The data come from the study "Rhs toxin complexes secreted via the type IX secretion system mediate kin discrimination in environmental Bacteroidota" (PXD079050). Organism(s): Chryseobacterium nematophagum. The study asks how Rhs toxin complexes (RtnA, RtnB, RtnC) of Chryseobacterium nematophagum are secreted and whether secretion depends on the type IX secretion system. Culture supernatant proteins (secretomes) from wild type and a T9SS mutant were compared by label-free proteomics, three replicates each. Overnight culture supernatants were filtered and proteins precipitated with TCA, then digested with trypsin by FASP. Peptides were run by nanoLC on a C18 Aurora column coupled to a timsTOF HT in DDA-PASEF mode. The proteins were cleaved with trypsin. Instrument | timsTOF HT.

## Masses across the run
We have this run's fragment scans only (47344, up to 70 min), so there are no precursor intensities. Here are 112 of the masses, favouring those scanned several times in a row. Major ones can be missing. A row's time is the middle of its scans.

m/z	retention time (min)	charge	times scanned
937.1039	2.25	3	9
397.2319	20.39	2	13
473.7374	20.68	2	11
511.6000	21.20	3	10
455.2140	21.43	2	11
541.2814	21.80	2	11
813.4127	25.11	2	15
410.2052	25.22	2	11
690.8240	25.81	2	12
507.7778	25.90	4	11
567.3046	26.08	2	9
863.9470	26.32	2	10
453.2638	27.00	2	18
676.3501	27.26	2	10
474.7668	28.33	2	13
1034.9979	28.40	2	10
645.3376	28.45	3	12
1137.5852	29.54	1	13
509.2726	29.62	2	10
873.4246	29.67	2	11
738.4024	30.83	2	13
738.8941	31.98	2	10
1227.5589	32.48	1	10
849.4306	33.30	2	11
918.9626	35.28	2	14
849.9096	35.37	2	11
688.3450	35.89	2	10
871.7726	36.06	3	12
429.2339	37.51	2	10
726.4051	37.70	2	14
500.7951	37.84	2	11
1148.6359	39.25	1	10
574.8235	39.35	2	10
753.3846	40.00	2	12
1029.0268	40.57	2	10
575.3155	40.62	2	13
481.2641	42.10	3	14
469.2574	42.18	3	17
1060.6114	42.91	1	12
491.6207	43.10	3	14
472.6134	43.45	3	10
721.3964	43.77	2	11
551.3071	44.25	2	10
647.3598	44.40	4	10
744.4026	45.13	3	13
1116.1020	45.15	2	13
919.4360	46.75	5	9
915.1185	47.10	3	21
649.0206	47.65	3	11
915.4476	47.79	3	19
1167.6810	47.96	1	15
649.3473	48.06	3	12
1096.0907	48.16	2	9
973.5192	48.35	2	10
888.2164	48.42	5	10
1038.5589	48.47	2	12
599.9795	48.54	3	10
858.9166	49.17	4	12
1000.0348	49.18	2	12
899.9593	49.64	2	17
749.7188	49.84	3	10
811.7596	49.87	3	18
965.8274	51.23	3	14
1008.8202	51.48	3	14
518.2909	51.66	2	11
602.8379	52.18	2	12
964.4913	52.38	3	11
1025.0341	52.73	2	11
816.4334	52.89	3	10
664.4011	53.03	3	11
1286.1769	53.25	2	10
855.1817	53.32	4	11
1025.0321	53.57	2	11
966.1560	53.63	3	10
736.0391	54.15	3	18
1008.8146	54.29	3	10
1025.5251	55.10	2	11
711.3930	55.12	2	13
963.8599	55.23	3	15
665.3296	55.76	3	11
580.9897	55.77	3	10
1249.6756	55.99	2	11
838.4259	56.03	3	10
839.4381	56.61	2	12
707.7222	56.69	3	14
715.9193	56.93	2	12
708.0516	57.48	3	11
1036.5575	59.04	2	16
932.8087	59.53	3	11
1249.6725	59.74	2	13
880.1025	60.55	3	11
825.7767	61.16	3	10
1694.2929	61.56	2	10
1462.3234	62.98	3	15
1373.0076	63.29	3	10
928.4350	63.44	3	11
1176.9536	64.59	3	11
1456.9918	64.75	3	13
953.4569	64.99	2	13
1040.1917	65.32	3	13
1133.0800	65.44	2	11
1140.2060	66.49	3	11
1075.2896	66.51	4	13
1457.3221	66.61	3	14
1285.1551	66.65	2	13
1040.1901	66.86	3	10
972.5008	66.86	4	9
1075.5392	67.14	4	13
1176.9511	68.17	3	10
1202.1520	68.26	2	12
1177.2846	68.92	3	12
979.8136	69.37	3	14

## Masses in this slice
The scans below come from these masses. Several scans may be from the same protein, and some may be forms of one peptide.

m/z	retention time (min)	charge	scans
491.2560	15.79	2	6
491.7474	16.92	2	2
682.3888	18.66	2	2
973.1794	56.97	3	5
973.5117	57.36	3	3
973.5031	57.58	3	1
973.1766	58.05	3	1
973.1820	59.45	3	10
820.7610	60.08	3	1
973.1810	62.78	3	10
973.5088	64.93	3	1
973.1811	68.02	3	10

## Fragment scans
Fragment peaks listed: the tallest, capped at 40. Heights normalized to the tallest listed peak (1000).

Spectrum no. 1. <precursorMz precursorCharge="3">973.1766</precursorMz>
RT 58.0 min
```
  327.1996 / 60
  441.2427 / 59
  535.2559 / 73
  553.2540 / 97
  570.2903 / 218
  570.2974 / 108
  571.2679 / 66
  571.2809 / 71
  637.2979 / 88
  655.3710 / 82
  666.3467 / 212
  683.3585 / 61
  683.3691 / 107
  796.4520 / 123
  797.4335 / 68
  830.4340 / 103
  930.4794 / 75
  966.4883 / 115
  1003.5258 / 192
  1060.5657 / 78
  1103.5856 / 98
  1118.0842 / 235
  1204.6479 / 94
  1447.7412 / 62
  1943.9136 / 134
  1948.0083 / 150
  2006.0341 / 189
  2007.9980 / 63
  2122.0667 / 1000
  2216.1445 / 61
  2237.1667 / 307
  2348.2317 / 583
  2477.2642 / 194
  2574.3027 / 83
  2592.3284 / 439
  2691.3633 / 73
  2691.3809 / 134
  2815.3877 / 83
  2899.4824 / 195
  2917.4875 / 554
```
Matched peaks: 2122.0667 [y19], 2348.2317 [y21], 2917.4875 [precursor], 1118.0842 [y20^2], 570.2903 [b5], 666.3467 [b6-NH3], 2477.2642 [y22], 796.4520 [b7], 683.3691 [b6], 553.2540 [b5-NH3], 2574.3027 [y23-NH3], 655.3710 [a6], 2007.9980 [y18], 1447.7412 [y13], 327.1996 [b3], 441.2427 [b4]
Best candidate: LNVNELINGNYLISLDLDN[Deamidated]GQKVTEK
Estimated probability: 0.55
Not ruled out: LNVNELINGNYLISLDLDNGQ[Deamidated]KVTEK - 0.20; LNVNELIN[Deamidated]GNYLISLDLDNGQKVTEK - 0.05; other - 0.20
From: T9SS C-terminal target domain-containing protein (D1632_16740, A0A3M7L8S5), if the peptide is right

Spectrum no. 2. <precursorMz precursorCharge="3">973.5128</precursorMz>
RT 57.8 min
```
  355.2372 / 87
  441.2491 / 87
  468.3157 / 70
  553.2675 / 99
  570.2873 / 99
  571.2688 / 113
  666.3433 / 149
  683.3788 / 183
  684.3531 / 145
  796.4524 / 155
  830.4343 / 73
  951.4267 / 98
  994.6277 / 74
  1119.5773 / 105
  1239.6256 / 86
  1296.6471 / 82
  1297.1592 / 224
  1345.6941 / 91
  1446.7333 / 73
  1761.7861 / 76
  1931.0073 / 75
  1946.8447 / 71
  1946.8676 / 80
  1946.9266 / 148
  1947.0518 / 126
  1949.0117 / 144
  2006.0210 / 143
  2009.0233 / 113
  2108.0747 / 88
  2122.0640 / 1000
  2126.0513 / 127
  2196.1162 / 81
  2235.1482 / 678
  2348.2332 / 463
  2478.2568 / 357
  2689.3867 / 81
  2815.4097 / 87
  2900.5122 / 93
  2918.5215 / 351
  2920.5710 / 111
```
Matched peaks: 2122.0640 [y19], 2235.1482 [y20], 2348.2332 [y21], 683.3788 [b6], 796.4524 [b7], 666.3433 [b6-NH3], 553.2675 [b5-NH3], 570.2873 [b5], 1345.6941 [y24^2], 441.2491 [b4], 1446.7333 [y13]
Best candidate: LNVNELINGN[Deamidated]YLISLDLDNGQKVTEK with an M+1 precursor
Estimated probability: 0.50
Not ruled out: other - 0.50
From: T9SS C-terminal target domain-containing protein (D1632_16740, A0A3M7L8S5), if the peptide is right

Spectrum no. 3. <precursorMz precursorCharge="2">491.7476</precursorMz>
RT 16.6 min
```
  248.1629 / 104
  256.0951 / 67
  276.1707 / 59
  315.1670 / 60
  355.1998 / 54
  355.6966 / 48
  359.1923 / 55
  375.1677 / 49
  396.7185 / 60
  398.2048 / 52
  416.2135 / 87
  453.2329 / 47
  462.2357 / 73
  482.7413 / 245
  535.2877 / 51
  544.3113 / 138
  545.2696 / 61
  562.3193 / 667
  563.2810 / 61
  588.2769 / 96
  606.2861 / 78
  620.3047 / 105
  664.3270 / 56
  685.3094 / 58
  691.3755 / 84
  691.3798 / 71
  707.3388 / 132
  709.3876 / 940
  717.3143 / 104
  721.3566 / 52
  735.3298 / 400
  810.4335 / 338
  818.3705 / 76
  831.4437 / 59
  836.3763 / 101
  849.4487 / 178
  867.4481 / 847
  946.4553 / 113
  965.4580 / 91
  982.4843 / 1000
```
Matched peaks: 982.4843 [precursor], 709.3876 [y6], 867.4481 [y8], 562.3193 [y5], 735.3298 [b7], 810.4335 [y7], 482.7413 [precursor-H2O^2], 849.4487 [y8-H2O], 544.3113 [y5-H2O], 707.3388 [a7], 248.1629 [y2], 717.3143 [b7-H2O], 836.3763 [b8], 588.2769 [b6-H2O], 416.2135 [y4-H2O], 691.3755 [y6-H2O], 606.2861 [b6], 818.3705 [b8-H2O], 462.2357 [int FKGE], 256.0951 [b3-H2O], 396.7185 [y7-H2O^2], 315.1670 [int KGE], 276.1707 [int FK], 359.1923 [y3-H2O], 355.1998 [y6^2]
Best candidate: N[Deamidated]GTFKGETK
Estimated probability: 0.99
From: T9SS C-terminal target domain-containing protein (D1632_16740, A0A3M7L8S5)

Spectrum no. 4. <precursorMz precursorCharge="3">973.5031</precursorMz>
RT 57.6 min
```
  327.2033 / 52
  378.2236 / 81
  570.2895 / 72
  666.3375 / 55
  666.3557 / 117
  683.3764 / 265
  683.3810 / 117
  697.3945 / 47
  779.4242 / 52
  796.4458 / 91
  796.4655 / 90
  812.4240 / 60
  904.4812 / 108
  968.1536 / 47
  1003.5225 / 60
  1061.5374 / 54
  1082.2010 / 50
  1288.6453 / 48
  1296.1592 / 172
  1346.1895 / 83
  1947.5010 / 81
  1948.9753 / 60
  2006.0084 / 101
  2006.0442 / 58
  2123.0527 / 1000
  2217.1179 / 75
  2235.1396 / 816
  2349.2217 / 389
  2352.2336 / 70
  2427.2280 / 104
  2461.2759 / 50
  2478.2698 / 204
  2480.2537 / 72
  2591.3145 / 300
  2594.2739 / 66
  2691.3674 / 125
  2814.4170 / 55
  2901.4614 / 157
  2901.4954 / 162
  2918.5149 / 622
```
Matched peaks: 2123.0527 [y19], 2918.5149 [precursor], 2349.2217 [y21], 683.3764 [b6], 2478.2698 [y22], 2691.3674 [y24], 904.4812 [y8], 796.4655 [b7], 1346.1895 [y24^2], 570.2895 [b5], 327.2033 [b3], 779.4242 [b7-NH3]
Best candidate: LNVNELIN[Deamidated]GNYLISLDLDN[Deamidated]GQKVTEK
Estimated probability: 0.35
Not ruled out: LNVNELINGNYLISLDLDN[Deamidated]GQKVTEK with an M+1 precursor - 0.15; LNVNELIN[Deamidated]GNYLISLDLDNGQ[Deamidated]KVTEK - 0.10; LNVNELINGN[Deamidated]YLISLDLDN[Deamidated]GQKVTEK - 0.10; other - 0.30
From: T9SS C-terminal target domain-containing protein (D1632_16740, A0A3M7L8S5), if the peptide is right

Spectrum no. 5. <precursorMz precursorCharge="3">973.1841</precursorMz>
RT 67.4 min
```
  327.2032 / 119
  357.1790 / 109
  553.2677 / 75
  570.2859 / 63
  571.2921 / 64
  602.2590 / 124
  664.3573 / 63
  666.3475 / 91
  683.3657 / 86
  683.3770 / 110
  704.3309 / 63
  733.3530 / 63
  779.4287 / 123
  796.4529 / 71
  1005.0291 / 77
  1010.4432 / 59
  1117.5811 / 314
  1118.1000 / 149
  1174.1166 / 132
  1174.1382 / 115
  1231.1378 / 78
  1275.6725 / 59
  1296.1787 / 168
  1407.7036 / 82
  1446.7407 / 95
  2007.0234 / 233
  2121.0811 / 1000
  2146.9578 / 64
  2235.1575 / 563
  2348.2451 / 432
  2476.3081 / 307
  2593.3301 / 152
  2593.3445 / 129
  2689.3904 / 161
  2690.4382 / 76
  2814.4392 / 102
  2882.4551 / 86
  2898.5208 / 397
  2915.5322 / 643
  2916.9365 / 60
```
Matched peaks: 2121.0811 [y19], 1117.5811 [y20^2], 2476.3081 [y22], 2007.0234 [y18], 2689.3904 [y24], 779.4287 [b7-NH3], 327.2032 [b3], 1174.1382 [y21^2], 683.3770 [b6], 357.1790 [int NEL], 1446.7407 [y13], 666.3475 [b6-NH3], 553.2677 [b5-NH3], 796.4529 [b7], 571.2921 [b5+i], 570.2859 [b5]
Best candidate: LNVNELINGNYLISLDLDNGQKVTEK with an M+1 precursor
Estimated probability: 0.70
Not ruled out: LNVNELIN[Deamidated]GNYLISLDLDNGQKVTEK - 0.15; other - 0.15
From: T9SS C-terminal target domain-containing protein (D1632_16740, A0A3M7L8S5)

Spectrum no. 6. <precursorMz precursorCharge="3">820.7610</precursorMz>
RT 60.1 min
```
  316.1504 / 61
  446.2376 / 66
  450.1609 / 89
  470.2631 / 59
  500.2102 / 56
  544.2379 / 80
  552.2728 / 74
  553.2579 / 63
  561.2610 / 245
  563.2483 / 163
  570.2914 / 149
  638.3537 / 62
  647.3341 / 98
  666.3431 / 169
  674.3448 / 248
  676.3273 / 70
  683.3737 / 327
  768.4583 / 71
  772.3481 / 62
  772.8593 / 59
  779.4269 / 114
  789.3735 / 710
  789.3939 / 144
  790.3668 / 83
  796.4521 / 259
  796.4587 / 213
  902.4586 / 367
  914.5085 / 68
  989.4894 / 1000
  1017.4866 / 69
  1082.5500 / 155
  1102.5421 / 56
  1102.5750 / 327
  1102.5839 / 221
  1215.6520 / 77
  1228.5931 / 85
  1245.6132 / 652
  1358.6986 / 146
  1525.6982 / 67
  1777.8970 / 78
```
Matched peaks: 989.4894 [y9], 789.3735 [y7], 1245.6132 [b11], 902.4586 [y8], 683.3737 [b6], 1102.5750 [y10], 674.3448 [y6], 561.2610 [y5], 796.4587 [b7], 666.3431 [b6-NH3], 1082.5500 [b10], 570.2914 [b5], 1358.6986 [b12], 779.4269 [b7-NH3], 450.1609 [int N[Deamidated]GNY], 1228.5931 [b11-NH3], 544.2379 [y5-NH3], 1777.8970 [y16], 1215.6520 [y11], 552.2728 [b5-H2O], 768.4583 [a7], 446.2376 [y4], 553.2579 [b5-NH3], 772.3481 [y7-NH3], 316.1504 [int SLD], 470.2631 [int NELI]
Best candidate: LNVNELIN[Deamidated]GNYLISLDLDNGQK
Estimated probability: 0.85
Not ruled out: LNVNELINGN[Deamidated]YLISLDLDNGQK - 0.10
From: T9SS C-terminal target domain-containing protein (D1632_16740, A0A3M7L8S5)

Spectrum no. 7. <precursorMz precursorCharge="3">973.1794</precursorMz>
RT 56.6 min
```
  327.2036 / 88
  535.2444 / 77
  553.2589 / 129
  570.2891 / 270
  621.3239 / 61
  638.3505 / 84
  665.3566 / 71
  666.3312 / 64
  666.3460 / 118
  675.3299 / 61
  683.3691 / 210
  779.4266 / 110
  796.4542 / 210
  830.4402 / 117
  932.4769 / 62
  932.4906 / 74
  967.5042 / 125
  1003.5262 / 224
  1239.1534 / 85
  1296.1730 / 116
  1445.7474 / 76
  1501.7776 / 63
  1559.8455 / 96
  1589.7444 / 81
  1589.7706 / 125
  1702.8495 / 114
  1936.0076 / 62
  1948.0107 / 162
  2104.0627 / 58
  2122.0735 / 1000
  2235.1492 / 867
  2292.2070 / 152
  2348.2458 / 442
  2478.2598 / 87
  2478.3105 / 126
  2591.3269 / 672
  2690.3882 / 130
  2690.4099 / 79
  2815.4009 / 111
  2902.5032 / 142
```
Relative to scan 6, this peptide measures about 457.26 Da heavier. The peaks in common include that scan's b5, b6 and b7. Shifted by that mass: that scan's y10 to 1559.8455 (y14 here), y16 to 2235.1492 (y20 here).
Matched peaks: 2122.0735 [y19], 2235.1492 [y20], 2591.3269 [y23], 2348.2458 [y21], 570.2891 [b5], 683.3691 [b6], 796.4542 [b7], 2690.3882 [y24], 553.2589 [b5-NH3], 967.5042 [precursor-NH3^3], 666.3460 [b6-NH3], 1296.1730 [y23^2], 779.4266 [b7-NH3], 1559.8455 [y14], 327.2036 [b3], 1239.1534 [y22^2], 665.3566 [b6-H2O], 2104.0627 [y19-H2O]
Best candidate: LNVNELIN[Deamidated]GNYLISLDLDNGQKVTEK
Estimated probability: 0.70
Not ruled out: LNVNELINGN[Deamidated]YLISLDLDNGQKVTEK - 0.15; other - 0.15
From: T9SS C-terminal target domain-containing protein (D1632_16740, A0A3M7L8S5)

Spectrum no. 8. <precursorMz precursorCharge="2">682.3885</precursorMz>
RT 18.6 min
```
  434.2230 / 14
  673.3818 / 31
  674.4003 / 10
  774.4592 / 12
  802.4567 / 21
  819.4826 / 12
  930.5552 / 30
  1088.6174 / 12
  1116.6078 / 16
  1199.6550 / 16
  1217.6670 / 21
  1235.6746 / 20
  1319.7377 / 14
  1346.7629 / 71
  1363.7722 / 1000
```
Matched peaks: 1363.7722 [precursor], 673.3818 [precursor-H2O^2], 930.5552 [b8], 1217.6670 [b11], 802.4567 [b7], 1116.6078 [b10], 1199.6550 [b11-H2O], 434.2230 [y4], 774.4592 [a7], 1088.6174 [a10]
Best candidate: LLRNGTFKGETK
Estimated probability: 0.90
From: T9SS C-terminal target domain-containing protein (D1632_16740, A0A3M7L8S5)

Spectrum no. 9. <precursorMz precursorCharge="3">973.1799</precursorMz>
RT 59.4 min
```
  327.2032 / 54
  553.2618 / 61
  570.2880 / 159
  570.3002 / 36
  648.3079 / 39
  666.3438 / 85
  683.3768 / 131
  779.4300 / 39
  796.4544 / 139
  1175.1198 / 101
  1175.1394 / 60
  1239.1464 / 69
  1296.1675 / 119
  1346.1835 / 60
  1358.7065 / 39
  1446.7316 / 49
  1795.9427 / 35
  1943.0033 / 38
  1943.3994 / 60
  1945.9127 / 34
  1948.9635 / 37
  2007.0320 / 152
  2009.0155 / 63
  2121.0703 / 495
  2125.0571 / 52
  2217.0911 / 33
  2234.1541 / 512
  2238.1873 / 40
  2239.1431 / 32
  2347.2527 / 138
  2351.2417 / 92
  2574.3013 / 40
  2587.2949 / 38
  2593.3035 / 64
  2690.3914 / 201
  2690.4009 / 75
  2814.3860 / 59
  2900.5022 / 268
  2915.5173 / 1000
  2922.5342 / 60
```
Compared with scan 6, the neutral mass is about 457.26 Da heavier. Shared peaks include scan 6's b5, b6, b7 and b12. Shifted by that mass: scan 6's y9 to 1446.7316 (y13 here).
Matched peaks: 2690.3914 [y24], 570.2880 [b5], 2007.0320 [y18], 796.4544 [b7], 683.3768 [b6], 1296.1675 [y23^2], 666.3438 [b6-NH3], 1239.1464 [y22^2], 553.2618 [b5-NH3], 327.2032 [b3], 1446.7316 [y13], 2574.3013 [y23-NH3], 1358.7065 [b12], 779.4300 [b7-NH3]
Best candidate: LNVNELIN[Deamidated]GNYLISLDLDNGQKVTEK
Estimated probability: 0.80
Not ruled out: LNVNELINGN[Deamidated]YLISLDLDNGQKVTEK - 0.05
From: T9SS C-terminal target domain-containing protein (D1632_16740, A0A3M7L8S5)

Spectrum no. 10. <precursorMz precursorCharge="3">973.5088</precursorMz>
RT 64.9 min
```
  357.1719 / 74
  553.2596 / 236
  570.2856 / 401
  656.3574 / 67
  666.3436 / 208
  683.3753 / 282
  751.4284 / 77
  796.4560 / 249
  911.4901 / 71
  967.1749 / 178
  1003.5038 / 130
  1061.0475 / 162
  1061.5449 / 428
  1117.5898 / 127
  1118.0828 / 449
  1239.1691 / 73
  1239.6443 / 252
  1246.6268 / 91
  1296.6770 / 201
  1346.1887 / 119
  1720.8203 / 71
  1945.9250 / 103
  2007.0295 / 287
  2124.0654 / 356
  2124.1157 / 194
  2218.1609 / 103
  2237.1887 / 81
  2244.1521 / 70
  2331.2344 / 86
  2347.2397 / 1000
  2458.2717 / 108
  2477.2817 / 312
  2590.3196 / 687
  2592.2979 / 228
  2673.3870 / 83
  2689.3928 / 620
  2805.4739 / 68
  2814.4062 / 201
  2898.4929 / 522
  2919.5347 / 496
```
Matched peaks: 1118.0828 [y20^2], 1061.5449 [y19^2], 570.2856 [b5], 2477.2817 [y22], 2007.0295 [y18], 683.3753 [b6], 796.4560 [b7], 553.2596 [b5-NH3], 666.3436 [b6-NH3], 967.1749 [precursor-H2O^3], 2218.1609 [y20-NH3], 1246.6268 [y11], 2331.2344 [y21-NH3], 2673.3870 [y24-NH3], 911.4901 [b8]
Best candidate: LNVNELIN[Deamidated]GNYLISLDLDNGQKVTEK with an M+1 precursor
Estimated probability: 0.55
Not ruled out: other - 0.45
From: T9SS C-terminal target domain-containing protein (D1632_16740, A0A3M7L8S5), if the peptide is right

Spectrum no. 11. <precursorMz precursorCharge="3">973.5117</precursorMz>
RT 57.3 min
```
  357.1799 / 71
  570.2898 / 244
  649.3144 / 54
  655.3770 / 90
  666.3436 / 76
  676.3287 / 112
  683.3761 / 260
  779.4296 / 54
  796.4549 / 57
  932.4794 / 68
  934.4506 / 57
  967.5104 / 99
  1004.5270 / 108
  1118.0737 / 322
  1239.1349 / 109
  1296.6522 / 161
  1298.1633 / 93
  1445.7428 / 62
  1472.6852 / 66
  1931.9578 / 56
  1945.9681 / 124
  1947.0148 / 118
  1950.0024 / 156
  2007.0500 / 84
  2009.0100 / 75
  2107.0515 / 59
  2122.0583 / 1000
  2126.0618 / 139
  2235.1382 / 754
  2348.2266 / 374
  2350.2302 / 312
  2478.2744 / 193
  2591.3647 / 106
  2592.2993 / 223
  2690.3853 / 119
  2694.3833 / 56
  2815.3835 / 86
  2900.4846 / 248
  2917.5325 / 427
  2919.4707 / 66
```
Matched peaks: 2122.0583 [y19], 2235.1382 [y20], 2348.2266 [y21], 1118.0737 [y20^2], 683.3761 [b6], 570.2898 [b5], 2690.3853 [y24], 1239.1349 [y22^2], 1004.5270 [y18^2], 967.5104 [b9], 655.3770 [a6], 666.3436 [b6-NH3], 796.4549 [b7], 779.4296 [b7-NH3]
Best candidate: LNVNELINGNYLISLDLDN[Deamidated]GQKVTEK with an M+1 precursor
Estimated probability: 0.80
Not ruled out: LNVNELINGNYLISLDLDNGQ[Deamidated]KVTEK with an M+1 precursor - 0.05
From: T9SS C-terminal target domain-containing protein (D1632_16740, A0A3M7L8S5)

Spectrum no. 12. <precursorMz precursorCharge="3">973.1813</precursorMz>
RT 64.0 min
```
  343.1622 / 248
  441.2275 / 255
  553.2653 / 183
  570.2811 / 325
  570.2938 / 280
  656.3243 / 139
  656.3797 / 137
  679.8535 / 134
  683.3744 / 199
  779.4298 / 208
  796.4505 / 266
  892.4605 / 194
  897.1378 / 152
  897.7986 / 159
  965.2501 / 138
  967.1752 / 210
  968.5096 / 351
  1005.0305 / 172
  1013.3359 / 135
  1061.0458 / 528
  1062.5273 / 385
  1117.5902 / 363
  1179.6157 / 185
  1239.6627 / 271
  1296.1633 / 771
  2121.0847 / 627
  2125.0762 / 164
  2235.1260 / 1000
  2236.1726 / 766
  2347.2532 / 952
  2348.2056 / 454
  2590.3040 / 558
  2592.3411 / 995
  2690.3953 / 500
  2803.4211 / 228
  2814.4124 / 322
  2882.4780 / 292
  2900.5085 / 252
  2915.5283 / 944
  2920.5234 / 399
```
Matched peaks: 2347.2532 [y21], 2121.0847 [y19], 1061.0458 [y19^2], 1117.5902 [y20^2], 570.2938 [b5], 796.4505 [b7], 343.1622 [int VNE], 2803.4211 [y25], 967.1752 [precursor-NH3^3], 779.4298 [b7-NH3], 683.3744 [b6], 553.2653 [b5-NH3], 897.1378 [y24^3]
Best candidate: LNVNELINGNYLISLDLDNGQKVTEK with an M+1 precursor
Estimated probability: 0.55
Not ruled out: other - 0.45
From: T9SS C-terminal target domain-containing protein (D1632_16740, A0A3M7L8S5), if the peptide is right

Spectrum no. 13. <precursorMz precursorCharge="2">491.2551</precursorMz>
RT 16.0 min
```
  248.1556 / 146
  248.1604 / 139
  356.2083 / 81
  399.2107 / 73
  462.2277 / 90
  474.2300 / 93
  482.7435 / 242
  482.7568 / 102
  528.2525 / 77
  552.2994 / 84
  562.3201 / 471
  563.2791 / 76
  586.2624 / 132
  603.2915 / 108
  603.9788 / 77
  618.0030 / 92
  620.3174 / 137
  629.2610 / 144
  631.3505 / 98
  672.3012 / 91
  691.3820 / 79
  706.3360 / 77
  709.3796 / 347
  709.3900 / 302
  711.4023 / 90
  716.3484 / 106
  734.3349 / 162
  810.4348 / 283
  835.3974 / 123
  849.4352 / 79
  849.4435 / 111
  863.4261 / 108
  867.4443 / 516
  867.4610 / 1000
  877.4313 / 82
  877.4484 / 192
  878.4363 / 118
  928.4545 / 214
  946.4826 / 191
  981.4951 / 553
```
Against scan 3, this peptide measures about 0.98 Da lighter. Recurring here: that scan's y2, y5, y6, y7 and y8. Shifted by that mass: that scan's b8 to 835.3974.
Matched peaks: 867.4610 [y8], 981.4951 [precursor], 562.3201 [y5], 709.3900 [y6], 810.4348 [y7], 482.7435 [precursor-NH3^2], 248.1604 [y2], 835.3974 [b8], 849.4435 [y8-H2O], 691.3820 [y6-H2O]
Best candidate: NGTFKGETK
Estimated probability: 0.99
From: T9SS C-terminal target domain-containing protein (D1632_16740, A0A3M7L8S5)

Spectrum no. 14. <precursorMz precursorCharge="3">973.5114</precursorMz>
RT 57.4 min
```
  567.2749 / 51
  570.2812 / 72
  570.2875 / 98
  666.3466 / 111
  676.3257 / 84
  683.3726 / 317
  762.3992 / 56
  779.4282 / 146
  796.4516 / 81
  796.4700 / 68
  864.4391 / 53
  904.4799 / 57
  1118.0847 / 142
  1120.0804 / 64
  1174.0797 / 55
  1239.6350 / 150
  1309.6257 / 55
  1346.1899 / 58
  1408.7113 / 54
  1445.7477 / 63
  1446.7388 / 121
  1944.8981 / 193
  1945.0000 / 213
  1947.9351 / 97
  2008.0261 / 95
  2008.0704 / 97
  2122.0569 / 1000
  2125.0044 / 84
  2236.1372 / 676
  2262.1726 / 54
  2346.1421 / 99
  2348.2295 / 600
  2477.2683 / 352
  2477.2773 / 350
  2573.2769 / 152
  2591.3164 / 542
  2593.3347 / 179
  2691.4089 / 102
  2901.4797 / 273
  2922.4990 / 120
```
Matched peaks: 2122.0569 [y19], 2348.2295 [y21], 2591.3164 [y23], 2477.2773 [y22], 683.3726 [b6], 2573.2769 [y23-H2O], 779.4282 [b7-NH3], 1118.0847 [y20^2], 1446.7388 [y13], 666.3466 [b6-NH3], 570.2875 [b5], 796.4516 [b7], 864.4391 [y23^3]
Best candidate: LNVNELIN[Deamidated]GNYLISLDLDNGQKVTEK with an M+1 precursor
Estimated probability: 0.15
Not ruled out: LNVNELIN[Deamidated]GNYLISLDLDN[Deamidated]GQKVTEK - 0.15; LNVNELIN[Deamidated]GN[Deamidated]YLISLDLDNGQKVTEK - 0.15; LNVNELINGNYLISLDLDN[Deamidated]GQKVTEK with an M+1 precursor - 0.10; other - 0.45
From: T9SS C-terminal target domain-containing protein (D1632_16740, A0A3M7L8S5), if the peptide is right

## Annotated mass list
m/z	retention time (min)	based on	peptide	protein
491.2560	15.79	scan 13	NGTFKGETK	T9SS C-terminal target domain-containing protein (A0A3M7L8S5)
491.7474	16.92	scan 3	N[Deamidated]GTFKGETK	T9SS C-terminal target domain-containing protein (A0A3M7L8S5)
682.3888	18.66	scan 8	LLRNGTFKGETK	T9SS C-terminal target domain-containing protein (A0A3M7L8S5)
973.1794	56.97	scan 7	LNVNELIN[Deamidated]GNYLISLDLDNGQKVTEK (site uncertain)	T9SS C-terminal target domain-containing protein (A0A3M7L8S5)
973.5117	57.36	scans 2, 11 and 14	LNVNELINGNYLISLDLDN[Deamidated]GQKVTEK with an M+1 precursor (uncertain)	T9SS C-terminal target domain-containing protein (A0A3M7L8S5)
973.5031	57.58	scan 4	LNVNELIN[Deamidated]GNYLISLDLDN[Deamidated]GQKVTEK (only a guess)	T9SS C-terminal target domain-containing protein (A0A3M7L8S5), if the peptide is right
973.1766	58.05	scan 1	LNVNELINGNYLISLDLDN[Deamidated]GQKVTEK (uncertain)	T9SS C-terminal target domain-containing protein (A0A3M7L8S5), if the peptide is right
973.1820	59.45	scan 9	LNVNELIN[Deamidated]GNYLISLDLDNGQKVTEK (site uncertain)	T9SS C-terminal target domain-containing protein (A0A3M7L8S5)
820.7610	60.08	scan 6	LNVNELIN[Deamidated]GNYLISLDLDNGQK (site uncertain)	T9SS C-terminal target domain-containing protein (A0A3M7L8S5)
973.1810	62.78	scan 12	LNVNELINGNYLISLDLDNGQKVTEK with an M+1 precursor (uncertain)	T9SS C-terminal target domain-containing protein (A0A3M7L8S5), if the peptide is right
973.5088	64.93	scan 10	LNVNELIN[Deamidated]GNYLISLDLDNGQKVTEK with an M+1 precursor (uncertain)	T9SS C-terminal target domain-containing protein (A0A3M7L8S5), if the peptide is right
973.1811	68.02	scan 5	LNVNELINGNYLISLDLDNGQKVTEK with an M+1 precursor (uncertain)	T9SS C-terminal target domain-containing protein (A0A3M7L8S5)

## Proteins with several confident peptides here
- Scans 3, 5, 6, 7, 8, 9, 11 and 13: 4 peptides of T9SS C-terminal target domain-containing protein (D1632_16740, A0A3M7L8S5). These scans cover residues 690-727 of its 732 residues. Scans 1, 2, 4, 10, 12 and 14 may belong here too.